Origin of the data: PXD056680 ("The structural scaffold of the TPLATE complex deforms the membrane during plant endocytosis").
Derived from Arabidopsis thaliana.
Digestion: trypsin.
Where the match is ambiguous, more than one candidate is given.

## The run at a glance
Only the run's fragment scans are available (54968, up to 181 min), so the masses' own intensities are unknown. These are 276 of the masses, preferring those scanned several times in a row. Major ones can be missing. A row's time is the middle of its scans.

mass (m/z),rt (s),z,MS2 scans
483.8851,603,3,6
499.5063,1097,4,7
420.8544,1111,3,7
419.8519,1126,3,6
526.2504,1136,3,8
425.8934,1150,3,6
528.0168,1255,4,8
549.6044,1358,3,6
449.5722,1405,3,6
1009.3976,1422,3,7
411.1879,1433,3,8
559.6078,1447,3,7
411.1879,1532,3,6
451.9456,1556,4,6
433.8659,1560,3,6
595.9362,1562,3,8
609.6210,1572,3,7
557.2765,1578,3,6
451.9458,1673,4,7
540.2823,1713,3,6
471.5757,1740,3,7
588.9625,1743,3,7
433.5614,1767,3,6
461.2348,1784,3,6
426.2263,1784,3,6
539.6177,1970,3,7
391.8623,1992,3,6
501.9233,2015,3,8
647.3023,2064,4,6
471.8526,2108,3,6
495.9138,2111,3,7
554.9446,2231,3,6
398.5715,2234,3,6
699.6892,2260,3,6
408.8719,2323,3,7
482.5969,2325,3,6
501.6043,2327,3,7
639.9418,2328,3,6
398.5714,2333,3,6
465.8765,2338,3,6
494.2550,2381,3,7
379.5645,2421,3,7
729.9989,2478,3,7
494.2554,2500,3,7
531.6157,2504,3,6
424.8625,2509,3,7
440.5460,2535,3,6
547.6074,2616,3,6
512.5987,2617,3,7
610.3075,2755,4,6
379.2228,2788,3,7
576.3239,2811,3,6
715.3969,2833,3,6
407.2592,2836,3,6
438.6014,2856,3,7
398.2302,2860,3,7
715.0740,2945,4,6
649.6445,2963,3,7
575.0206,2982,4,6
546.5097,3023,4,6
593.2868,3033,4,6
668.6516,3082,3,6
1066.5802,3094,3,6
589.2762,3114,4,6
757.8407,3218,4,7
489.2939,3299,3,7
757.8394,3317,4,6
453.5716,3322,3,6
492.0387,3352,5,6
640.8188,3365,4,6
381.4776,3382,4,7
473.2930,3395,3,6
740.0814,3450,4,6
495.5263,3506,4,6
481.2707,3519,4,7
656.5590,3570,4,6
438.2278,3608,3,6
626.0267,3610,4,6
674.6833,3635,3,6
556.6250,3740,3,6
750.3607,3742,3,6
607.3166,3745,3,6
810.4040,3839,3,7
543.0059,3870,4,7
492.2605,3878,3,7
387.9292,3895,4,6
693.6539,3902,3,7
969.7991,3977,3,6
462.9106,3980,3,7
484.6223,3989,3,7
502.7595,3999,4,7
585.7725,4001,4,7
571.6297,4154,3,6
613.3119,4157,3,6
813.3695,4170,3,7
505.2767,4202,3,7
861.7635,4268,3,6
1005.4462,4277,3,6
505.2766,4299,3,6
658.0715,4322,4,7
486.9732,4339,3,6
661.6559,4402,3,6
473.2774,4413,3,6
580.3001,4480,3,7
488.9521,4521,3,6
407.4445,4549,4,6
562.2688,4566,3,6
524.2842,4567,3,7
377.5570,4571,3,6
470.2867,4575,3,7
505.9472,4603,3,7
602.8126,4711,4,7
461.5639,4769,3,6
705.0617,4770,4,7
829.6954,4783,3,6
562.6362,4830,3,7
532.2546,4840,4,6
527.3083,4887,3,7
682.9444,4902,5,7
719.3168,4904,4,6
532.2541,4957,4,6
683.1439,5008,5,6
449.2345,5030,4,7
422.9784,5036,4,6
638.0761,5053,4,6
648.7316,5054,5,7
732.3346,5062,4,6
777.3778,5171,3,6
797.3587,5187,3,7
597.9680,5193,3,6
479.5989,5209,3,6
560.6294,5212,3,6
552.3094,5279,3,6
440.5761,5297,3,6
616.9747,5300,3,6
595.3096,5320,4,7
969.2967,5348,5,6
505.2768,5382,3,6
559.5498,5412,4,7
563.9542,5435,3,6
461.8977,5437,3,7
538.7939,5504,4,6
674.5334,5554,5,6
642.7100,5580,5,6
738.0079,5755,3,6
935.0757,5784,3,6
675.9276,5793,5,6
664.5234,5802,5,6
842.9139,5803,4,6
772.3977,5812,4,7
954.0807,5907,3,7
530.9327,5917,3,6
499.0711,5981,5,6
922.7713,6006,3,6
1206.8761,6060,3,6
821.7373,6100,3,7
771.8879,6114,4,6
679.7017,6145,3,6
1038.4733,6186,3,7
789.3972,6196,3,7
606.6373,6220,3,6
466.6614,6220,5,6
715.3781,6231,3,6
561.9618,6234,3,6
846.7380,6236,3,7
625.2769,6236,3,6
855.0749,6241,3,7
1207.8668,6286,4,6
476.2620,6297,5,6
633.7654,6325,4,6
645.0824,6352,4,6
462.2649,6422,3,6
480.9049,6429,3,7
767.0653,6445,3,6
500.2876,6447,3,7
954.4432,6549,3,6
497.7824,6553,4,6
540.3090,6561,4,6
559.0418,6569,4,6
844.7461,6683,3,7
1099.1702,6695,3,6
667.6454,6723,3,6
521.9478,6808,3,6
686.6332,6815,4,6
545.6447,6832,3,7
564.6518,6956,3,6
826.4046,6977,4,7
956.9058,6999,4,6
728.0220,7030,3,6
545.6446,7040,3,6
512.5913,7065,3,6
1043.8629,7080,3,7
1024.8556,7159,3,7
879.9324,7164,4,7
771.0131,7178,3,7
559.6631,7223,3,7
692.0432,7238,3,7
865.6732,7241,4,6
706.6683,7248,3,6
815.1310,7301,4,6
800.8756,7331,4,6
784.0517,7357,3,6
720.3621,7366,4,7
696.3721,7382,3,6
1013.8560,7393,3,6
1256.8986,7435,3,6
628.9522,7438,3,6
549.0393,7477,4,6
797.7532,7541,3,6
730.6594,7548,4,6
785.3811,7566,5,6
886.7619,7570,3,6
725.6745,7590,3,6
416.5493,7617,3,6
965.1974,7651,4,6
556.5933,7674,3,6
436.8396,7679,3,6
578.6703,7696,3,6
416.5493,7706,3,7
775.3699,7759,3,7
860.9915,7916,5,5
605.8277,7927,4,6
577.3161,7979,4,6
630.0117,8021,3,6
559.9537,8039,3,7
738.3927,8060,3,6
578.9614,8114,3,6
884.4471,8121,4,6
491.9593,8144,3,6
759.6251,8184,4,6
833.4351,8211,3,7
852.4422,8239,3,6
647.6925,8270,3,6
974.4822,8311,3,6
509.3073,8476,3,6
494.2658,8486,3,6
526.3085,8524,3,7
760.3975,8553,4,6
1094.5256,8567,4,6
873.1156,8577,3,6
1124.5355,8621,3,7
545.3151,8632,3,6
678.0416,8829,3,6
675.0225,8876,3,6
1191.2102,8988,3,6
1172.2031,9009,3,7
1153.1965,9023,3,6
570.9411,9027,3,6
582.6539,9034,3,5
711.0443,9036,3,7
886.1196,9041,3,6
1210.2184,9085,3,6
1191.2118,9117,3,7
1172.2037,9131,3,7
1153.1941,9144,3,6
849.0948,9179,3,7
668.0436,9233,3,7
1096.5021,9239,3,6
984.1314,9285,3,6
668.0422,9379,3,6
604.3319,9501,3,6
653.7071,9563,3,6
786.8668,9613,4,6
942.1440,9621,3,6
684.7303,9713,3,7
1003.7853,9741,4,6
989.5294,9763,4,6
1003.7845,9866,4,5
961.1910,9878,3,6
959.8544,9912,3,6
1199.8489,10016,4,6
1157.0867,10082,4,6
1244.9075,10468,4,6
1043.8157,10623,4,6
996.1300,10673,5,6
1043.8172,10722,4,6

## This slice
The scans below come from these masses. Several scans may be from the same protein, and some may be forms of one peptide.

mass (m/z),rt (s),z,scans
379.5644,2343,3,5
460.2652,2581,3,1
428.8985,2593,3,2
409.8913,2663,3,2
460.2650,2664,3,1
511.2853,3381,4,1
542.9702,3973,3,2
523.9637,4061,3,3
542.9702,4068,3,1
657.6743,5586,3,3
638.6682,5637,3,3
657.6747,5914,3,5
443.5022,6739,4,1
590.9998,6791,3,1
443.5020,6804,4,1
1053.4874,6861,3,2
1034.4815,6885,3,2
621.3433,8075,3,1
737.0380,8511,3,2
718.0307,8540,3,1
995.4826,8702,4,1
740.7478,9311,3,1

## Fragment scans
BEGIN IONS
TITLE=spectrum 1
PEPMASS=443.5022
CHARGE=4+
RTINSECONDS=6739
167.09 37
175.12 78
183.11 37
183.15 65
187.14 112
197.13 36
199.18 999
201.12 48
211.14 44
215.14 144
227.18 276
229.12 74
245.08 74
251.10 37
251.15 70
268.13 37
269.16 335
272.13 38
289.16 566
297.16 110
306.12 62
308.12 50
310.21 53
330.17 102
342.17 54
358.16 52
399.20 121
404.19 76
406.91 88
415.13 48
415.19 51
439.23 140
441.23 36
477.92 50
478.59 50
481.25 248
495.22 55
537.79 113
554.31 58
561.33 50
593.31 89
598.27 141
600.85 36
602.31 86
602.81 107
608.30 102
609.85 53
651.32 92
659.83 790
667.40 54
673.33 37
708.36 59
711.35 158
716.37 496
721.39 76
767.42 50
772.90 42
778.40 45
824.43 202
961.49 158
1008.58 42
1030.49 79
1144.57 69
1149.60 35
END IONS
Rank 1: LLIIDEIHLLH[Carbamidomethyl]DNR, fairly confident, 90%
Source protein: DExH-box ATP-dependent RNA helicase DExH12 (BRR2A, Q9SYP1)
Peak labels: {"175.12": "y1", "199.18": "a2", "201.12": "int ID-CO", "227.18": "b2", "229.12": "int ID", "245.08": "int DE", "251.15": "int IH", "272.13": "y2-NH3", "289.16": "y2", "358.16": "int IDE", "404.19": "y3", "477.92": "y11+++", "481.25": "y7++", "495.22": "int DEIH", "537.79": "y8++", "593.31": "y9-H2O++", "598.27": "y4", "602.31": "y9++", "602.81": "y9++ iso1", "651.32": "y10-NH3++", "659.83": "y10++", "711.35": "y5", "716.37": "y11++", "772.90": "y12++", "824.43": "y6", "961.49": "y7"}

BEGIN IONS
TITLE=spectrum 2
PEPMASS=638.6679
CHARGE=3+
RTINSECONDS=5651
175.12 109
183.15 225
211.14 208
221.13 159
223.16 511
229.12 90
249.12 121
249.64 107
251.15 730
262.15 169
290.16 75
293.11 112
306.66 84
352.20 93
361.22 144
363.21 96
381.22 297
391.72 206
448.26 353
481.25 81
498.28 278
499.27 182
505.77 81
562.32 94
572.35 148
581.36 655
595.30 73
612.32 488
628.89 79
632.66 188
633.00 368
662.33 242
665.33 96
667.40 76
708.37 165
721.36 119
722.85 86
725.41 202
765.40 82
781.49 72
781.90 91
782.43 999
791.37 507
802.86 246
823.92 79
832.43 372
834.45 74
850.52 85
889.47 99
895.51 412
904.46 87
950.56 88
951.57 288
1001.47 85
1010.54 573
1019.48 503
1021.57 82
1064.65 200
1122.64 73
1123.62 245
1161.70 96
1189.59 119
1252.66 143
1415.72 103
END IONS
Rank 1: HLTFYELDLGLNHVSR, confident, 99%
Source protein: Spliceosome-associated protein 130 A (SAP130A, P0DKL4)
Peak labels: {"175.12": "y1", "221.13": "int TF-CO", "223.16": "a2", "229.12": "int LD", "249.12": "int TF", "249.64": "y4++", "251.15": "b2", "262.15": "y2", "293.11": "int YE", "306.66": "y5++", "352.20": "b3", "361.22": "y3", "363.21": "y6++", "391.72": "y7++", "448.26": "y8++", "481.25": "b4-H2O", "498.28": "y4", "499.27": "b4", "505.77": "y9++", "562.32": "y10++", "595.30": "b10++", "612.32": "y5", "632.66": "parent-H2O+++", "633.00": "parent-NH3+++", "662.33": "b5", "708.37": "y12++", "725.41": "y6", "765.40": "y7-NH3", "781.90": "y13++", "782.43": "y7", "791.37": "b6", "823.92": "y14-NH3++", "832.43": "y14++", "895.51": "y8", "904.46": "b7", "1001.47": "b8-H2O", "1010.54": "y9", "1019.48": "b8", "1123.62": "y10", "1189.59": "b10", "1252.66": "y11", "1415.72": "y12"}

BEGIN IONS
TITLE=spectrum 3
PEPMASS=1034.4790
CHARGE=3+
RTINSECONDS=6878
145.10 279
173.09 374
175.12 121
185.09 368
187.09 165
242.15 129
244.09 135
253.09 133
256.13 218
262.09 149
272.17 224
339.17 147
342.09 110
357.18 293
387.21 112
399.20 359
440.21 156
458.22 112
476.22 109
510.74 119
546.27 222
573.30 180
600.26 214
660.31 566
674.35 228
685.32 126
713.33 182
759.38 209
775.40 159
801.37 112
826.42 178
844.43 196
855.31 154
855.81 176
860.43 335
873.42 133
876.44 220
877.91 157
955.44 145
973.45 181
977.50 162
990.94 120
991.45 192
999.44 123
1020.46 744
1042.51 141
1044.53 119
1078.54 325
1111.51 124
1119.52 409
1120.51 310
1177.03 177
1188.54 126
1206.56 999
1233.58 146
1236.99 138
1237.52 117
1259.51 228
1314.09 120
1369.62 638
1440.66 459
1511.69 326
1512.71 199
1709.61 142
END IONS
Rank 1: TATTTC[Carbamidomethyl]LLELQDNEAAYSVC[Carbamidomethyl]TVNFHDK, confident, 99%
Source protein: Spliceosome-associated protein 130 A (SAP130A, P0DKL4)
Peak labels: {"145.10": "a2", "173.09": "b2", "242.15": "int LQ", "244.09": "int QD", "253.09": "int HD", "256.13": "b3-H2O", "262.09": "int TC[Carbamidomethyl]", "357.18": "b4-H2O", "387.21": "int C[Carbamidomethyl]LL", "399.20": "y3", "458.22": "b5-H2O", "510.74": "y8++", "546.27": "y4", "660.31": "y5", "685.32": "y11++", "759.38": "y6", "844.43": "b8-H2O", "860.43": "y7", "877.91": "y15++", "990.94": "y17-NH3++", "999.44": "y17++", "1020.46": "y8", "1111.51": "y19-H2O++", "1119.52": "y9", "1120.51": "y19++", "1177.03": "y20++", "1188.54": "y10-H2O", "1206.56": "y10", "1233.58": "y21++", "1369.62": "y11", "1440.66": "y12", "1511.69": "y13"}

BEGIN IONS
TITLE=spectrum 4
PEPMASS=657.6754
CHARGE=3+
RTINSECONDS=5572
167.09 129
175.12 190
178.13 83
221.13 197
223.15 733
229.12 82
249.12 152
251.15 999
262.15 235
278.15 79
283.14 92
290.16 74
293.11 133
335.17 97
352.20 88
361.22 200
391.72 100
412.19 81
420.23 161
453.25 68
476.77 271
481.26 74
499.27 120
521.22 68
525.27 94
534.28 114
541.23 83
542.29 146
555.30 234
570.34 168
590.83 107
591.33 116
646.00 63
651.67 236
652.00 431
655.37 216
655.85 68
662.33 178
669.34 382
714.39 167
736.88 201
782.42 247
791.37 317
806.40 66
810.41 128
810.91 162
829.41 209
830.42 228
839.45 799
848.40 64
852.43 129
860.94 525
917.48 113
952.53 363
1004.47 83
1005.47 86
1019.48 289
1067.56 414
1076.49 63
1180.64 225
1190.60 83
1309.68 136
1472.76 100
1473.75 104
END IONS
Compared with scan 2, the neutral mass is about 57.02 Da heavier. Shared peaks include scan 2's b3, b4, b5, b6, b8, y1, y2 and y3. Moved by the same mass, divided by the ion's charge: scan 2's y4 to 555.30, y4++ to 278.15, y5 to 669.34, y5++ to 335.17, y6 to 782.42.
Rank 1: HLTFYELDLGLNH[Carbamidomethyl]VSR, fairly confident, 90%
Source protein: Spliceosome-associated protein 130 A (SAP130A, P0DKL4)
Peak labels: {"175.12": "y1", "221.13": "int TF-CO", "223.15": "a2", "229.12": "int LD", "249.12": "int TF", "251.15": "b2", "262.15": "y2", "278.15": "y4++", "293.11": "int YE", "335.17": "y5++", "352.20": "b3", "361.22": "y3", "391.72": "y6++", "412.19": "int TFY", "420.23": "y7++", "476.77": "y8++", "481.26": "b4-H2O", "499.27": "b4", "521.22": "int YELD", "525.27": "int LTFY", "534.28": "y9++", "541.23": "int TFYE", "555.30": "y4", "590.83": "y10++", "591.33": "y10++ iso1", "651.67": "parent-H2O+++", "652.00": "parent-NH3+++", "662.33": "b5", "669.34": "y5", "736.88": "y12++", "782.42": "y6", "791.37": "b6", "810.41": "y13++", "810.91": "y13++ iso1", "839.45": "y7", "852.43": "y14-NH3++", "860.94": "y14++", "917.48": "y15++", "952.53": "y8", "1019.48": "b8", "1067.56": "y9", "1180.64": "y10", "1309.68": "y11", "1472.76": "y12", "1473.75": "y12 iso1"}

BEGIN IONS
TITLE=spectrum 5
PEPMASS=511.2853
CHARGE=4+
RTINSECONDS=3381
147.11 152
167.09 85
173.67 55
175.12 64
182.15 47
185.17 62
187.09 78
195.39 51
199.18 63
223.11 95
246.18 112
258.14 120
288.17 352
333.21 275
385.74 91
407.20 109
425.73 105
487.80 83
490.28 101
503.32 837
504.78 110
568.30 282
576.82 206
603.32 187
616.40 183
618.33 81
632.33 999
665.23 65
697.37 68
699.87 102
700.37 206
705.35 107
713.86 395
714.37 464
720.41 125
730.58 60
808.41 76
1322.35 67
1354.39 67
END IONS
Rank 1: SYRPVPLH[Carbamidomethyl]QQYIGISVK, leaning, 70%
Source protein: DExH-box ATP-dependent RNA helicase DExH12 (BRR2A, Q9SYP1), if the peptide is right
Peak labels: {"147.11": "y1", "223.11": "a2", "246.18": "y2", "258.14": "int GIS", "333.21": "y3", "407.20": "b3", "503.32": "y5", "568.30": "b9++", "603.32": "b5", "616.40": "y6", "632.33": "b10++", "705.35": "b11-NH3++", "713.86": "b11++", "714.37": "b11++ iso1", "720.41": "y12++"}

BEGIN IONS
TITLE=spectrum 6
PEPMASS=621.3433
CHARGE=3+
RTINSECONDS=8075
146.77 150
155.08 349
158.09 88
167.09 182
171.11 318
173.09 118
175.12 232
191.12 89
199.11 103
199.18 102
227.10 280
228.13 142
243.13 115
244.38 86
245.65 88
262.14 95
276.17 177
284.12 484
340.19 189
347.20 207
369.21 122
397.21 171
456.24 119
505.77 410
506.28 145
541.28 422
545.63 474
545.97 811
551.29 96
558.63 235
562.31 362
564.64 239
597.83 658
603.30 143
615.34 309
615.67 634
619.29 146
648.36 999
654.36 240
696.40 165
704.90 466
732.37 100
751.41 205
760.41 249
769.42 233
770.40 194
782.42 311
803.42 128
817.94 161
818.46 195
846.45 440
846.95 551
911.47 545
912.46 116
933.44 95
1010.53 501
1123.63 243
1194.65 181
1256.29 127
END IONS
Rank 1: GLGPELTAIVEQLH[Carbamidomethyl]ATR, fairly confident, 90%
Source protein: DExH-box ATP-dependent RNA helicase DExH12 (BRR2A, Q9SYP1)
Peak labels: {"155.08": "int GP", "158.09": "y1-NH3", "171.11": "b2", "173.09": "int TA", "175.12": "y1", "199.11": "int PE-CO", "227.10": "int PE", "228.13": "b3", "243.13": "int EL", "262.14": "y4-H2O++", "276.17": "y2", "284.12": "int GPE", "340.19": "int PEL", "347.20": "y3", "397.21": "int LGPE", "456.24": "y7++", "505.77": "y8++", "541.28": "y4", "545.63": "y14+++", "545.97": "y14+++ iso1", "562.31": "y9++", "564.64": "y15+++", "597.83": "y10++", "615.34": "parent-H2O+++", "615.67": "parent-NH3+++", "648.36": "y11++", "654.36": "y5", "704.90": "y12++", "760.41": "y13-H2O++", "769.42": "y13++", "782.42": "y6", "817.94": "y14++", "846.45": "y15++", "846.95": "y15++ iso1", "911.47": "y7", "1010.53": "y8", "1123.63": "y9", "1194.65": "y10"}

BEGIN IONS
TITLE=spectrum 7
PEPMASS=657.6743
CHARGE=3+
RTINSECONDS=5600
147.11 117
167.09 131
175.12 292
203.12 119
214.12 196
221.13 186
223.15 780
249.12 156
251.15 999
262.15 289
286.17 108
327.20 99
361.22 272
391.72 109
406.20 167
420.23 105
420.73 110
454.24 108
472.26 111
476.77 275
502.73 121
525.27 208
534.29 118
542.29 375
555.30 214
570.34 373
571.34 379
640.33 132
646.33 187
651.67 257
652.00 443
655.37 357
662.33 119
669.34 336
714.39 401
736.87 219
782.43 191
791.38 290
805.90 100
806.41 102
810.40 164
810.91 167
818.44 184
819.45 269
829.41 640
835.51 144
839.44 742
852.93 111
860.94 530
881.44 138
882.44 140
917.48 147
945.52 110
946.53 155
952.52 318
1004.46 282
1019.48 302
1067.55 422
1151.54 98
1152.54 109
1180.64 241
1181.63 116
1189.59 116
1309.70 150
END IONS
Same precursor as scan 4 and at about the same time. Recurring here: scan 4's y9, y9++, y10, y11, y12++, y13++, y14++ and y15++.
Rank 1: HLTFYELDLGLNH[Carbamidomethyl]VSR, fairly confident, 90%
Source protein: Spliceosome-associated protein 130 A (SAP130A, P0DKL4)
Peak labels: {"175.12": "y1", "221.13": "int TF-CO", "223.15": "a2", "249.12": "int TF", "251.15": "b2", "262.15": "y2", "361.22": "y3", "391.72": "y6++", "420.23": "y7++", "420.73": "y7++ iso1", "476.77": "y8++", "525.27": "y9-H2O++", "534.29": "y9++", "555.30": "y4", "646.33": "y11-H2O++", "651.67": "parent-H2O+++", "652.00": "parent-NH3+++", "662.33": "b5", "669.34": "y5", "736.87": "y12++", "782.43": "y6", "791.38": "b6", "805.90": "b13++", "810.40": "y13++", "839.44": "y7", "860.94": "y14++", "917.48": "y15++", "952.52": "y8", "1019.48": "b8", "1067.55": "y9", "1180.64": "y10", "1189.59": "b10", "1309.70": "y11"}

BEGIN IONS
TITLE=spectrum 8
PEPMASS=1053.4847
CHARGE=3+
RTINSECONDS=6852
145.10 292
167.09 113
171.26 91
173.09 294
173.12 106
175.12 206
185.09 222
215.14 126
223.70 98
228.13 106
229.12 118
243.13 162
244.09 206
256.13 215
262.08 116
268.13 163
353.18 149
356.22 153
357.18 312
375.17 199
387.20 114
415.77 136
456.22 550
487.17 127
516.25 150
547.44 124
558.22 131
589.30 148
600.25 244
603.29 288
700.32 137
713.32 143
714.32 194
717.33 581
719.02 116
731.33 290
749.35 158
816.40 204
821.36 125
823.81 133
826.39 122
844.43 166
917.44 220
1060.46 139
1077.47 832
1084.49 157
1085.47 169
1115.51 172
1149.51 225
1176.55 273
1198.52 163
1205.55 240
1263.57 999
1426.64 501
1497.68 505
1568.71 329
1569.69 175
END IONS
Relative to scan 3, this peptide measures about 57.02 Da heavier. Shared peaks include that scan's b2. Shifted by that mass: scan 3's y3 to 456.22, y4 to 603.29, y5 to 717.33, y6 to 816.40, y7 to 917.44.
Rank 1: TATTTC[Carbamidomethyl]LLELQDNEAAYSVC[Carbamidomethyl]TVNFH[Carbamidomethyl]DK, leaning, 65%; alternatively TATTTC[Carbamidomethyl]LLELQDNEAAYSVC[Carbamidomethyl]TVNFHD[Carbamidomethyl]K, doubtful, 5%
Source protein: Spliceosome-associated protein 130 A (SAP130A, P0DKL4), if the peptide is right
Peak labels (top candidate): {"145.10": "a2", "173.09": "b2", "215.14": "int LE-CO", "243.13": "int LE", "244.09": "int QD", "256.13": "b3-H2O", "262.08": "int TC[Carbamidomethyl]", "356.22": "int LLE", "357.18": "b4-H2O", "375.17": "int TC[Carbamidomethyl]L", "456.22": "y3", "487.17": "int QDNE", "516.25": "int C[Carbamidomethyl]LLE", "603.29": "y4", "717.33": "y5", "731.33": "b7-H2O", "749.35": "b7", "816.40": "y6", "844.43": "b8-H2O", "917.44": "y7", "1060.46": "y8-NH3", "1077.47": "y8", "1084.49": "y18++", "1176.55": "y9", "1205.55": "y20++", "1263.57": "y10", "1426.64": "y11", "1497.68": "y12", "1568.71": "y13"}

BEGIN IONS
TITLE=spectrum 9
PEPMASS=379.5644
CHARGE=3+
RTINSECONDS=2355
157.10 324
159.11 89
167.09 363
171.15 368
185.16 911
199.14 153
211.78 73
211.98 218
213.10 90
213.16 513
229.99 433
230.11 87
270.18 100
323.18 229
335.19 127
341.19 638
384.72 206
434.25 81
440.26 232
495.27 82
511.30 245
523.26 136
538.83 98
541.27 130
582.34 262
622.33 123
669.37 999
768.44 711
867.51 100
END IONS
Rank 1: GVLVVSAAVH[Carbamidomethyl]K, leaning, 75%
Source protein: Spliceosome-associated protein 130 A (SAP130A, P0DKL4), if the peptide is right
Peak labels: {"157.10": "b2", "171.15": "int VV-CO", "185.16": "int VL-CO", "199.14": "int VV", "213.16": "int VL", "230.11": "int SAA", "270.18": "b3", "323.18": "y2-H2O", "335.19": "y6++", "341.19": "y2", "384.72": "y7++", "434.25": "y8++", "440.26": "y3", "511.30": "y4", "582.34": "y5", "669.37": "y6", "768.44": "y7", "867.51": "y8"}

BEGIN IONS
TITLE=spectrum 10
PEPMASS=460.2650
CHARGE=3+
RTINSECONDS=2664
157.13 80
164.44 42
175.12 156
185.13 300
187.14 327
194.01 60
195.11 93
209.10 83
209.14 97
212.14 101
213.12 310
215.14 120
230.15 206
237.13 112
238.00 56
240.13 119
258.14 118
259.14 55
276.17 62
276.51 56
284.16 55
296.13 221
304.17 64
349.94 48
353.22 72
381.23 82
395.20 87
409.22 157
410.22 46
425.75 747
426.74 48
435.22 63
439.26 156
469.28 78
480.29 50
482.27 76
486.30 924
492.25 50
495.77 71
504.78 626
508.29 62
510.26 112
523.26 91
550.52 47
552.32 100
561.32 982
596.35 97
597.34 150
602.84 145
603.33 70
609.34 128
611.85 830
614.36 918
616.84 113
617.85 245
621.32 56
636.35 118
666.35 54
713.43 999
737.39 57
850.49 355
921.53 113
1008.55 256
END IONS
Rank 1: [Carbamidomethyl]-VTLSAHVQPITR, fairly confident, 85%
Source protein: DExH-box ATP-dependent RNA helicase DExH12 (BRR2A, Q9SYP1)
Peak labels: {"175.12": "y1", "187.14": "int TL-CO", "209.10": "int AH", "209.14": "int HV-CO", "215.14": "int TL", "230.15": "a2", "237.13": "int HV", "240.13": "b2-H2O", "258.14": "b2", "259.14": "y2-NH3", "276.17": "y2", "296.13": "int SAH", "353.22": "b3-H2O", "395.20": "int SAHV", "409.22": "int LSAH", "425.75": "y7++", "469.28": "y4-NH3", "486.30": "y4", "495.77": "b9++", "504.78": "y9++", "561.32": "y10++", "596.35": "y5-H2O", "597.34": "y5-NH3", "602.84": "b11++", "603.33": "y11-NH3++", "611.85": "y11++", "614.36": "y5", "666.35": "b6", "713.43": "y6", "850.49": "y7", "921.53": "y8", "1008.55": "y9"}

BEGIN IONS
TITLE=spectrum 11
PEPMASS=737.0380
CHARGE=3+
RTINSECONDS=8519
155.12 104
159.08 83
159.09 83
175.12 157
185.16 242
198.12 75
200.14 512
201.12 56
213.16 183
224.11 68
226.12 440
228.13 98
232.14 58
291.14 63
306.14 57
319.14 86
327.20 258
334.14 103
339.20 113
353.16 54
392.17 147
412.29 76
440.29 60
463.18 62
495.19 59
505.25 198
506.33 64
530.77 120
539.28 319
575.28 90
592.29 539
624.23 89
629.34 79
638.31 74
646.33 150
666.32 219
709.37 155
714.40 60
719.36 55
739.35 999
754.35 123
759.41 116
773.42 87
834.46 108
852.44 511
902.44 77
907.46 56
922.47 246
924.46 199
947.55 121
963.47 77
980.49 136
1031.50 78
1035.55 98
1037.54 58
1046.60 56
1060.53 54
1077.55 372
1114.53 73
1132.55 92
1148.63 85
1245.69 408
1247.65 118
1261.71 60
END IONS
Rank 1: VLNIFE[Carbamidomethyl]EETPQIFSLC[Carbamidomethyl]GR, tentative, 55%; alternatively VLNIFEEE[Carbamidomethyl]TPQIFSLC[Carbamidomethyl]GR, doubtful, 10%; alternatively VLNIFEE[Carbamidomethyl]ETPQIFSLC[Carbamidomethyl]GR, doubtful, 10%
Source protein: Spliceosome-associated protein 130 A (SAP130A, P0DKL4), if the peptide is right
Peak labels (top candidate): {"175.12": "y1", "185.16": "a2", "198.12": "int PQ-CO", "200.14": "int LN-CO", "201.12": "int SL", "213.16": "b2", "226.12": "int PQ", "228.13": "int LN", "232.14": "y2", "306.14": "int FE[Carbamidomethyl]-CO", "327.20": "b3", "334.14": "int FE[Carbamidomethyl]", "339.20": "int PQI", "392.17": "y3", "412.29": "a4", "440.29": "b4", "463.18": "int FE[Carbamidomethyl]E", "505.25": "y4", "530.77": "y9-NH3++", "539.28": "y9++", "592.29": "y5", "666.32": "y16+++", "739.35": "y6", "773.42": "b6", "852.44": "y7", "963.47": "y8-NH3", "980.49": "y8", "1031.50": "b8", "1060.53": "y9-NH3", "1077.55": "y9", "1114.53": "b9-H2O", "1132.55": "b9"}

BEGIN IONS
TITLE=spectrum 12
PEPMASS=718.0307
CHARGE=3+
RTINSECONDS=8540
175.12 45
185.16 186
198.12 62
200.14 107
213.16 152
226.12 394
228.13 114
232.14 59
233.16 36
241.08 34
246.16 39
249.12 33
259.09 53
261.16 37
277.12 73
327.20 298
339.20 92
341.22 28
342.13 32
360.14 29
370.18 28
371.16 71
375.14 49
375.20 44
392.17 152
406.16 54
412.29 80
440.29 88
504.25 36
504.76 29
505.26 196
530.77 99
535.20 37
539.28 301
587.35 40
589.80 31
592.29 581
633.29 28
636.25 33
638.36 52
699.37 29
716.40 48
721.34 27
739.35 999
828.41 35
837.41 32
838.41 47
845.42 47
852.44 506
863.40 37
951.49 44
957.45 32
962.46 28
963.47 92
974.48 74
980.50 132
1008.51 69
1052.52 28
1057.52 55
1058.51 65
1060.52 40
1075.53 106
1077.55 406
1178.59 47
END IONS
Rank 1: VLNIFEEETPQIFSLC[Carbamidomethyl]GR, confident, 99%
Source protein: Spliceosome-associated protein 130 A (SAP130A, P0DKL4)
Peak labels: {"175.12": "y1", "185.16": "a2", "198.12": "int PQ-CO", "200.14": "int LN-CO", "213.16": "b2", "226.12": "int PQ", "228.13": "int LN", "232.14": "y2", "233.16": "int IF-CO", "241.08": "int EE-H2O", "249.12": "int FE-CO", "259.09": "int EE", "261.16": "int IF", "277.12": "int FE", "327.20": "b3", "339.20": "int PQI", "341.22": "int LNI", "342.13": "int EET-H2O", "360.14": "int EET", "370.18": "y6++", "375.14": "y3-NH3", "375.20": "int NIF", "392.17": "y3", "406.16": "int FEE", "412.29": "a4", "440.29": "b4", "504.25": "int NIFE", "505.26": "y4", "530.77": "y9-NH3++", "535.20": "int FEEE", "539.28": "y9++", "587.35": "b5", "589.80": "y10++", "592.29": "y5", "699.37": "b6-NH3", "716.40": "b6", "721.34": "y6-H2O", "739.35": "y6", "828.41": "b7-NH3", "852.44": "y7", "957.45": "b8-NH3", "963.47": "y8-NH3", "974.48": "b8", "980.50": "y8", "1057.52": "b9-H2O", "1058.51": "b9-NH3", "1060.52": "y9-NH3", "1075.53": "b9", "1077.55": "y9", "1178.59": "y10"}

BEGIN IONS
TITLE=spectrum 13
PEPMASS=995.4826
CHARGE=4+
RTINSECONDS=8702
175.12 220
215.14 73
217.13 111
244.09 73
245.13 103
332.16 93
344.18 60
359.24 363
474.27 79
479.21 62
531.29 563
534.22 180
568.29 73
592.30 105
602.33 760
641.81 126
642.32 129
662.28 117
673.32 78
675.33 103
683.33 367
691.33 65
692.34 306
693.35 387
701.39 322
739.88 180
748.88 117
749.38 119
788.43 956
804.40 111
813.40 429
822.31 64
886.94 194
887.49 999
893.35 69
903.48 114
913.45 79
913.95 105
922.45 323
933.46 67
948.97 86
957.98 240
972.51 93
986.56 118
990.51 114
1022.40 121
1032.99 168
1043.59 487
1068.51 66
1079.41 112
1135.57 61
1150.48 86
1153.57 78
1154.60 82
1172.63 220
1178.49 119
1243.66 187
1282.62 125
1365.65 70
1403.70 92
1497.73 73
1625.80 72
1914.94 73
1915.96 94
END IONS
Rank 1: GHFHLTPLSYETLEFAAPFSSDQC[Carbamidomethyl]AEGVVSVAGDALR, confident, 99%
Source protein: Spliceosome-associated protein 130 A (SAP130A, P0DKL4)
Peak labels: {"175.12": "y1", "215.14": "int LT", "217.13": "int PF-CO", "244.09": "int DQ", "245.13": "int PF", "332.16": "int PFS", "344.18": "int ETL", "359.24": "y3", "474.27": "y4", "479.21": "b4", "531.29": "y5", "534.22": "int PFSSD", "568.29": "b10-H2O++", "592.30": "b5", "602.33": "y6", "641.81": "b11++", "642.32": "b11++ iso1", "662.28": "int PFSSDQ", "675.33": "b6-H2O", "683.33": "b12-H2O++", "691.33": "int PLSYET", "692.34": "b12++", "693.35": "b6", "701.39": "y7", "739.88": "b13-H2O++", "748.88": "b13++", "749.38": "b13++ iso1", "788.43": "y8", "804.40": "b14-H2O++", "813.40": "b14++", "886.94": "b15++", "887.49": "y9", "903.48": "b8", "913.45": "b16-H2O++", "913.95": "b16-H2O++ iso1", "922.45": "b16++", "948.97": "b17-H2O++", "957.98": "b17++", "972.51": "b9-H2O", "986.56": "y10", "990.51": "b9", "1032.99": "y20++", "1043.59": "y11", "1068.51": "y21++", "1135.57": "b10-H2O", "1153.57": "b10", "1172.63": "y12", "1243.66": "y13", "1282.62": "b11", "1365.65": "b12-H2O", "1403.70": "y14", "1625.80": "b14", "1914.94": "b17", "1915.96": "b17 iso1"}

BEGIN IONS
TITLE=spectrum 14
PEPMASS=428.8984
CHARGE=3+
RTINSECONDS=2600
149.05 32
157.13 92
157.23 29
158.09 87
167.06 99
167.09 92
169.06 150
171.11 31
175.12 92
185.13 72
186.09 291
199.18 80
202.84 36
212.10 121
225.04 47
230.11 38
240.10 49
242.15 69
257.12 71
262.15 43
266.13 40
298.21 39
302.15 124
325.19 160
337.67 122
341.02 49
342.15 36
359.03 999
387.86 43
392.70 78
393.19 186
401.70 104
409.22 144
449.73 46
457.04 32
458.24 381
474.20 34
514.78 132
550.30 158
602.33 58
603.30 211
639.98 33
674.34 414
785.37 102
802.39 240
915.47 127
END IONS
Rank 1: ANALLQAH[Carbamidomethyl]FSR, fairly confident, 90%
Source protein: DExH-box ATP-dependent RNA helicase DExH12 (BRR2A, Q9SYP1)
Peak labels: {"157.13": "int AL-CO", "158.09": "a2", "169.06": "b2-NH3", "175.12": "y1", "185.13": "int AL", "186.09": "b2", "240.10": "b3-NH3", "242.15": "int LQ", "257.12": "b3", "262.15": "y2", "266.13": "int AH[Carbamidomethyl]", "298.21": "int ALL", "302.15": "y4++", "337.67": "y5++", "392.70": "y6-H2O++", "393.19": "y6-NH3++", "401.70": "y6++", "409.22": "y3", "449.73": "y7-NH3++", "458.24": "y7++", "514.78": "y8++", "550.30": "y9++", "603.30": "y4", "674.34": "y5", "785.37": "y6-NH3", "802.39": "y6", "915.47": "y7"}

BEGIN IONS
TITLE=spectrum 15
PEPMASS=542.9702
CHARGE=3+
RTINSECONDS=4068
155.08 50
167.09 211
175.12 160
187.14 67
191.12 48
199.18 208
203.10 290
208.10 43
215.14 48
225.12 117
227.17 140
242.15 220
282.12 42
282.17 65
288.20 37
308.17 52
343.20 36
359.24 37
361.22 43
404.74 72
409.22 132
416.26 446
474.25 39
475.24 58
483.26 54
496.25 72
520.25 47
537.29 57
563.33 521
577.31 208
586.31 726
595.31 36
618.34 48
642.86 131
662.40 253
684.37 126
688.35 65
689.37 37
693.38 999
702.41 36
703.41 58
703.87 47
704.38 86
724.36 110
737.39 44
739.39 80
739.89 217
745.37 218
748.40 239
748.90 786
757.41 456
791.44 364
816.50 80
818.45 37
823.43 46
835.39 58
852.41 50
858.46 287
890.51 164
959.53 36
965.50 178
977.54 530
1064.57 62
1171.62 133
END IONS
Rank 1: IQTIH[Carbamidomethyl]SVEVFGAIR, fairly confident, 90%
Source protein: Spliceosome-associated protein 130 A (SAP130A, P0DKL4)
Peak labels: {"175.12": "y1", "187.14": "int TI-CO", "215.14": "int TI", "225.12": "b2-NH3", "242.15": "b2", "282.12": "int H[Carbamidomethyl]S", "282.17": "y5++", "288.20": "y2", "308.17": "int IH[Carbamidomethyl]", "343.20": "b3", "359.24": "y3", "409.22": "int TIH[Carbamidomethyl]", "416.26": "y4", "474.25": "b8-H2O++", "483.26": "b8++", "496.25": "int TIH[Carbamidomethyl]S", "563.33": "y5", "577.31": "y10-H2O++", "586.31": "y10++", "642.86": "y11++", "662.40": "y6", "684.37": "y12-H2O++", "693.38": "y12++", "737.39": "b6", "748.40": "y13-H2O++", "748.90": "y13-NH3++", "757.41": "y13++", "791.44": "y7", "818.45": "b7-H2O", "890.51": "y8", "959.53": "y9-H2O", "965.50": "b8", "977.54": "y9", "1064.57": "b9", "1171.62": "y10"}

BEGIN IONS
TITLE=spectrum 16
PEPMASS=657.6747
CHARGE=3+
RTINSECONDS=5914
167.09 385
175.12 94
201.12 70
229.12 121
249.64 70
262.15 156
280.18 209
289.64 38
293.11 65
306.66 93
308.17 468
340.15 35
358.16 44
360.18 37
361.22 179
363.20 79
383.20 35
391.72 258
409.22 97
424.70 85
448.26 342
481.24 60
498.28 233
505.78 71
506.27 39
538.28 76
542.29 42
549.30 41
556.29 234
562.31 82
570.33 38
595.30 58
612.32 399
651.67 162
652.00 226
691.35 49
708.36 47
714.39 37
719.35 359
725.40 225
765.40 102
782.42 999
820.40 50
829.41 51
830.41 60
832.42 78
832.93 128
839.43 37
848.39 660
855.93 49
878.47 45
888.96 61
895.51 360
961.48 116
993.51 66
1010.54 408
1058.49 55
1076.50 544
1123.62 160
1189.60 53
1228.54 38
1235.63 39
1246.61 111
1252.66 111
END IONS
Same precursor as scan 7, but 5 min later. A modification may sit on another residue here, which would move the fragments between the two sites. Recurring here: that scan's y1, y2 and y3.
Rank 1: H[Carbamidomethyl]LTFYELDLGLNHVSR, fairly confident, 85%; alternatively [Carbamidomethyl]-HLTFYELDLGLNHVSR, doubtful, 5%
Source protein: Spliceosome-associated protein 130 A (SAP130A, P0DKL4)
Peak labels (top candidate): {"167.09": "a1", "175.12": "y1", "201.12": "int LD-CO", "229.12": "int LD", "249.64": "y4++", "262.15": "y2", "280.18": "a2", "293.11": "int YE", "306.66": "y5++", "308.17": "b2", "340.15": "int ELD-H2O", "358.16": "int ELD", "360.18": "b5++", "361.22": "y3", "363.20": "y6++", "383.20": "y7-NH3++", "391.72": "y7++", "409.22": "b3", "424.70": "b6++", "448.26": "y8++", "481.24": "b7++", "498.28": "y4", "505.78": "y9++", "538.28": "b4-H2O", "556.29": "b4", "562.31": "y10++", "595.30": "b9++", "612.32": "y5", "651.67": "parent-H2O+++", "652.00": "parent-NH3+++", "691.35": "a5", "708.36": "y12++", "719.35": "b5", "725.40": "y6", "765.40": "y7-NH3", "782.42": "y7", "820.40": "a6", "832.42": "y14++", "832.93": "y14++ iso1", "848.39": "b6", "888.96": "y15++", "895.51": "y8", "961.48": "b7", "993.51": "y9-NH3", "1010.54": "y9", "1058.49": "b8-H2O", "1076.50": "b8", "1123.62": "y10", "1189.60": "b9", "1235.63": "y11-NH3", "1246.61": "b10", "1252.66": "y11"}

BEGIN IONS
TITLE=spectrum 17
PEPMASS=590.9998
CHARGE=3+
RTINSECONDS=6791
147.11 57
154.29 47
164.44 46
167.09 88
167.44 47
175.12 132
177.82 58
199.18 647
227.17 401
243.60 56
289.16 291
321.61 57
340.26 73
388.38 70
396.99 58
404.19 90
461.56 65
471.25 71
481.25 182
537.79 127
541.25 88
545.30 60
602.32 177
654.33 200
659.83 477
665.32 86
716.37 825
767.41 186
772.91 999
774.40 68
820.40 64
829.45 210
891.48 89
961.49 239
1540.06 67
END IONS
The same neutral mass as scan 1, in a different charge state. A modification may sit on another residue here, which would move the fragments between the two sites. Recurring here: scan 1's y3, y7, y7++, y8++, y9++, y10++, y11++ and y12++.
Rank 1: LLIIDEIH[Carbamidomethyl]LLHDNR, fairly confident, 90%
Source protein: DExH-box ATP-dependent RNA helicase DExH12 (BRR2A, Q9SYP1)
Peak labels: {"175.12": "y1", "199.18": "a2", "227.17": "b2", "289.16": "y2", "340.26": "b3", "404.19": "y3", "471.25": "int IIDE", "481.25": "y7++", "537.79": "y8++", "541.25": "y4", "602.32": "y9++", "654.33": "y5", "659.83": "y10++", "716.37": "y11++", "767.41": "y6", "772.91": "y12++", "829.45": "y13++", "961.49": "y7"}

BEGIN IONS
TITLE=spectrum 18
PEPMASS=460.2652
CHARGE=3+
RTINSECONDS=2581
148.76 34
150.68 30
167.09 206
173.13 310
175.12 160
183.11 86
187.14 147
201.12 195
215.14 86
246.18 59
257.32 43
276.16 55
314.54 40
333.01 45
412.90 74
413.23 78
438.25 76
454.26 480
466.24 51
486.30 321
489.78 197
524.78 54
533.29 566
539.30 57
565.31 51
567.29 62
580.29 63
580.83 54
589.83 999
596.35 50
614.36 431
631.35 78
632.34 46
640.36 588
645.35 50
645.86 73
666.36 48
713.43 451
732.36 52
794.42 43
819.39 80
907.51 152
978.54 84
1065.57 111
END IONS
Same precursor as scan 10. A modification may sit on another residue here, which would move the fragments between the two sites. Recurring here: scan 10's y1, y2, y4, y5 and y6.
Rank 1: VTLSAH[Carbamidomethyl]VQPITR, fairly confident, 90%
Source protein: DExH-box ATP-dependent RNA helicase DExH12 (BRR2A, Q9SYP1)
Peak labels: {"173.13": "a2", "175.12": "y1", "183.11": "b2-H2O", "187.14": "int TL-CO", "201.12": "b2", "215.14": "int TL", "276.16": "y2", "454.26": "y7++", "466.24": "int LSAH[Carbamidomethyl]", "486.30": "y4", "489.78": "y8++", "524.78": "y9-NH3++", "533.29": "y9++", "580.83": "y10-H2O++", "589.83": "y10++", "596.35": "y5-H2O", "614.36": "y5", "631.35": "y11-H2O++", "640.36": "y11++", "713.43": "y6", "907.51": "y7", "978.54": "y8", "1065.57": "y9"}

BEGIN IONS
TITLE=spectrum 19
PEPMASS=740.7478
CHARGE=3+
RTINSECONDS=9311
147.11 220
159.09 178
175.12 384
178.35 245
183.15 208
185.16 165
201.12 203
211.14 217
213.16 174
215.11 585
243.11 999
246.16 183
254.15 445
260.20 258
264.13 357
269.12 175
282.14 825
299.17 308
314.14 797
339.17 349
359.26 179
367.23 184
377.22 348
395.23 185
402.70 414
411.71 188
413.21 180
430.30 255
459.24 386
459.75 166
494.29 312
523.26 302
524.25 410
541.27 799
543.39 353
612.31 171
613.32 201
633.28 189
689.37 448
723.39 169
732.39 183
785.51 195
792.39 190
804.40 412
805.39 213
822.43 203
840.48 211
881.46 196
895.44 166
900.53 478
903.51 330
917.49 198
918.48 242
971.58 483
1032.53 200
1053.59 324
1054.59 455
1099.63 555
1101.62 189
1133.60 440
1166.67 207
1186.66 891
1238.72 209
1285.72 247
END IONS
Rank 1: [Carbamidomethyl]-QLGGQPPSIVSGAADEILAVLK, doubtful, 30%
Source protein: DExH-box ATP-dependent RNA helicase DExH12 (BRR2A, Q9SYP1), if the peptide is right
Peak labels: {"147.11": "y1", "185.16": "int IV-CO", "201.12": "int SI", "213.16": "int IV", "243.11": "int GGQ", "260.20": "y2", "282.14": "b2-NH3", "299.17": "b2", "339.17": "b3-NH3", "359.26": "y3", "395.23": "int PPSI", "413.21": "b4", "430.30": "y4", "494.29": "int PPSIV", "523.26": "b5-H2O", "524.25": "b5-NH3", "541.27": "b5", "543.39": "y5", "785.51": "y7", "804.40": "b8-H2O", "805.39": "b8-NH3", "840.48": "y17++", "900.53": "y8", "917.49": "b9-H2O", "918.48": "b9-NH3", "971.58": "y9", "1099.63": "y11", "1186.66": "y12", "1285.72": "y13"}

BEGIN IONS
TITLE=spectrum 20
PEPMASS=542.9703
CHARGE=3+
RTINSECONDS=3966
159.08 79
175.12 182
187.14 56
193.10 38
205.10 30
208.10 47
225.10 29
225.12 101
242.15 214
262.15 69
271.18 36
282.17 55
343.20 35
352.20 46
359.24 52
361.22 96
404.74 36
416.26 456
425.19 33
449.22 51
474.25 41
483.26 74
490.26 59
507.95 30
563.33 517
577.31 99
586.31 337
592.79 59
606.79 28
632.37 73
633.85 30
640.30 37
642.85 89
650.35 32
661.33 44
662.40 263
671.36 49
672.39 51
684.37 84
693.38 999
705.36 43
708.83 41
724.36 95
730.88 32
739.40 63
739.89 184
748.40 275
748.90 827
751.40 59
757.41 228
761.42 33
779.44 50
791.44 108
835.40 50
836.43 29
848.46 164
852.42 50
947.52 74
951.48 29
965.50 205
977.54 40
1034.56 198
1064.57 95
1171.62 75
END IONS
Same precursor as scan 15, but 2 min earlier. A modification may sit on another residue here, which would move the fragments between the two sites. Shared peaks include scan 15's y5, y5++, y6, y10, y10++, y11++, y12++ and y13++.
Rank 1: IQTIHSVE[Carbamidomethyl]VFGAIR, fairly confident, 90%
Source protein: Spliceosome-associated protein 130 A (SAP130A, P0DKL4)
Peak labels: {"175.12": "y1", "205.10": "int FG", "225.10": "int HS", "225.12": "b2-NH3", "242.15": "b2", "271.18": "y2-NH3", "282.17": "y5++", "343.20": "b3", "352.20": "int TIH", "359.24": "y3", "416.26": "y4", "474.25": "b8-H2O++", "483.26": "b8++", "563.33": "y5", "577.31": "y10-H2O++", "586.31": "y10++", "633.85": "y11-H2O++", "642.85": "y11++", "662.40": "y6", "684.37": "y12-H2O++", "693.38": "y12++", "748.40": "y13-H2O++", "748.90": "y13-NH3++", "757.41": "y13++", "761.42": "b7-H2O", "779.44": "b7", "848.46": "y7", "947.52": "y8", "965.50": "b8", "1034.56": "y9", "1064.57": "b9", "1171.62": "y10"}

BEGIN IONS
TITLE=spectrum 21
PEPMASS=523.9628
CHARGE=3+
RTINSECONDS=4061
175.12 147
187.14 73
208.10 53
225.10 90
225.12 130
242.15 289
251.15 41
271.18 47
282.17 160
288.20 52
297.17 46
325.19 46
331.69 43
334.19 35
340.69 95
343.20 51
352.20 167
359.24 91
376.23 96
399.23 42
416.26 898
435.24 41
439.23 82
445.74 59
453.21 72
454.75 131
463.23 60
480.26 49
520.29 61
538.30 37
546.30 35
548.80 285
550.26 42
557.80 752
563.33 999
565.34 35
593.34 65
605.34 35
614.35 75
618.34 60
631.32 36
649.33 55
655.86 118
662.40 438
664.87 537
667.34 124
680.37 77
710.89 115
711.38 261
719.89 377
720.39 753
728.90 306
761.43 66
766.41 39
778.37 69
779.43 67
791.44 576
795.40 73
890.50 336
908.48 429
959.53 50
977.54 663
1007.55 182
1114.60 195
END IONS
Relative to scan 15, this peptide measures about 57.02 Da lighter. Recurring here: scan 15's y3, y4, y5, y5++, y6, y7, y8 and y9. Moved by the same mass, divided by the ion's charge: scan 15's b6 to 680.37, b8 to 908.48, b8++ to 454.75, b9 to 1007.55, y10 to 1114.60.
Rank 1: IQTIHSVEVFGAIR, confident, 99%
Source protein: Spliceosome-associated protein 130 A (SAP130A, P0DKL4)
Peak labels: {"175.12": "y1", "225.10": "int HS", "225.12": "b2-NH3", "242.15": "b2", "251.15": "int IH", "271.18": "y2-NH3", "282.17": "y5++", "288.20": "y2", "297.17": "b5++", "325.19": "b3-H2O", "331.69": "b6-H2O++", "334.19": "int TIH-H2O", "340.69": "b6++", "343.20": "b3", "352.20": "int TIH", "359.24": "y3", "399.23": "y4-NH3", "416.26": "y4", "439.23": "int TIHS", "445.74": "b8-H2O++", "453.21": "int HSVE", "454.75": "b8++", "480.26": "int QTIH", "546.30": "y5-NH3", "548.80": "y10-H2O++", "557.80": "y10++", "563.33": "y5", "565.34": "a5", "593.34": "b5", "605.34": "y11-H2O++", "614.35": "y11++", "655.86": "y12-H2O++", "662.40": "y6", "664.87": "y12++", "680.37": "b6", "719.89": "y13-H2O++", "720.39": "y13-NH3++", "728.90": "y13++", "761.43": "b7-H2O", "779.43": "b7", "791.44": "y7", "890.50": "y8", "908.48": "b8", "959.53": "y9-H2O", "977.54": "y9", "1007.55": "b9", "1114.60": "y10"}

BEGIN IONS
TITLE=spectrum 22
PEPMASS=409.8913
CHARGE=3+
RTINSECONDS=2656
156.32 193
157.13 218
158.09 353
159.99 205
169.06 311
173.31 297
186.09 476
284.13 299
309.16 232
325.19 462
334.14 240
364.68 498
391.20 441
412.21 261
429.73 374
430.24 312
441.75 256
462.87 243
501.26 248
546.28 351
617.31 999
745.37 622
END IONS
Relative to scan 14, the neutral mass is about 57.02 Da lighter. The peaks in common include scan 14's b2. Shifted by that mass, divided by the ion's charge: that scan's y4 to 546.28, y5 to 617.31, y5++ to 309.16, y6 to 745.37, y7++ to 429.73.
Rank 1: ANALLQAHFSR, confident, 99%
Source protein: DExH-box ATP-dependent RNA helicase DExH12 (BRR2A, Q9SYP1)
Peak labels: {"158.09": "a2", "169.06": "b2-NH3", "186.09": "b2", "309.16": "y5++", "364.68": "y6-NH3++", "429.73": "y7++", "546.28": "y4", "617.31": "y5", "745.37": "y6"}

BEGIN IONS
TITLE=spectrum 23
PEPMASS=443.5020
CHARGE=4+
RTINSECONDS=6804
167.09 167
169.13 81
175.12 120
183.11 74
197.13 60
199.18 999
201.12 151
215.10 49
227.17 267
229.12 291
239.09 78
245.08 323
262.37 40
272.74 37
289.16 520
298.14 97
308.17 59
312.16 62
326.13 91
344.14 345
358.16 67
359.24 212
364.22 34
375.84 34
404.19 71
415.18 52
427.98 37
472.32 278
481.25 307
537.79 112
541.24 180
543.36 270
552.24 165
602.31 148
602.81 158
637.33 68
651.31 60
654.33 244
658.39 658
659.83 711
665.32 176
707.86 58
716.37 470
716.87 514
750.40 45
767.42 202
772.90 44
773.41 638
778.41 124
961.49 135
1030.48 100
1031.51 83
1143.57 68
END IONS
Same precursor as scan 1. A modification may sit on another residue here, which would move the fragments between the two sites. Shared peaks include scan 1's y3, y7, y7++, y8++, y9++, y10++, y11++ and y12++.
Rank 1: LLIIDEIH[Carbamidomethyl]LLHDNR, fairly confident, 90%
Source protein: DExH-box ATP-dependent RNA helicase DExH12 (BRR2A, Q9SYP1)
Peak labels: {"175.12": "y1", "199.18": "a2", "201.12": "int ID-CO", "227.17": "b2", "229.12": "int ID", "245.08": "int DE", "289.16": "y2", "308.17": "int IH[Carbamidomethyl]", "358.16": "int IDE", "404.19": "y3", "481.25": "y7++", "537.79": "y8++", "541.24": "y4", "552.24": "int DEIH[Carbamidomethyl]", "602.31": "y9++", "602.81": "y9++ iso1", "651.31": "y10-NH3++", "654.33": "y5", "659.83": "y10++", "707.86": "y11-NH3++", "716.37": "y11++", "716.87": "y11++ iso1", "767.42": "y6", "772.90": "y12++", "961.49": "y7"}

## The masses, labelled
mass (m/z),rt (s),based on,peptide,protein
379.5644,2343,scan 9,GVLVVSAAVH[Carbamidomethyl]K (uncertain),"SAP130A, if the peptide is right"
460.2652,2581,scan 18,VTLSAH[Carbamidomethyl]VQPITR,BRR2A
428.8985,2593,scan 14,ANALLQAH[Carbamidomethyl]FSR,BRR2A
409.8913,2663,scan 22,ANALLQAHFSR,BRR2A
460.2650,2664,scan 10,[Carbamidomethyl]-VTLSAHVQPITR,BRR2A
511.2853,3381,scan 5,SYRPVPLH[Carbamidomethyl]QQYIGISVK (uncertain),"BRR2A, if the peptide is right"
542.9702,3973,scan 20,IQTIHSVE[Carbamidomethyl]VFGAIR,SAP130A
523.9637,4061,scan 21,IQTIHSVEVFGAIR,SAP130A
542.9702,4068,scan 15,IQTIH[Carbamidomethyl]SVEVFGAIR,SAP130A
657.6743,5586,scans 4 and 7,HLTFYELDLGLNH[Carbamidomethyl]VSR,SAP130A
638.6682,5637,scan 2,HLTFYELDLGLNHVSR,SAP130A
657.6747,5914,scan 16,H[Carbamidomethyl]LTFYELDLGLNHVSR (site uncertain),SAP130A
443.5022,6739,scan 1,LLIIDEIHLLH[Carbamidomethyl]DNR,BRR2A
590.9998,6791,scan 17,LLIIDEIH[Carbamidomethyl]LLHDNR,BRR2A
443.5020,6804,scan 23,LLIIDEIH[Carbamidomethyl]LLHDNR,BRR2A
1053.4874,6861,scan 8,TATTTC[Carbamidomethyl]LLELQDNEAAYSVC[Carbamidomethyl]TVNFH[Carbamidomethyl]DK (uncertain),"SAP130A, if the peptide is right"
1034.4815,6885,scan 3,TATTTC[Carbamidomethyl]LLELQDNEAAYSVC[Carbamidomethyl]TVNFHDK,SAP130A
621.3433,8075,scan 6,GLGPELTAIVEQLH[Carbamidomethyl]ATR,BRR2A
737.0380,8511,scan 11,VLNIFE[Carbamidomethyl]EETPQIFSLC[Carbamidomethyl]GR (uncertain),"SAP130A, if the peptide is right"
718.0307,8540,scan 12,VLNIFEEETPQIFSLC[Carbamidomethyl]GR,SAP130A
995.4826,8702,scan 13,GHFHLTPLSYETLEFAAPFSSDQC[Carbamidomethyl]AEGVVSVAGDALR,SAP130A
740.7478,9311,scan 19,[Carbamidomethyl]-QLGGQPPSIVSGAADEILAVLK (only a guess),"BRR2A, if the peptide is right"

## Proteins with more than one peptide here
- Scans 1, 6, 10, 14, 17, 18, 22 and 23: 4 peptides of DExH-box ATP-dependent RNA helicase DExH12 (BRR2A, Q9SYP1). These scans cover residues 365-381, 635-648, 1208-1219 and 1918-1928 of its 2171 residues. Scans 5 and 19 may belong here too.
- Scans 2, 3, 4, 7, 12, 13, 15, 16, 20 and 21: 5 peptides of Spliceosome-associated protein 130 A (SAP130A, P0DKL4). These scans cover residues 49-62, 206-221, 410-427, 722-758 and 870-896 of its 1214 residues. Scans 8, 9 and 11 may belong here too.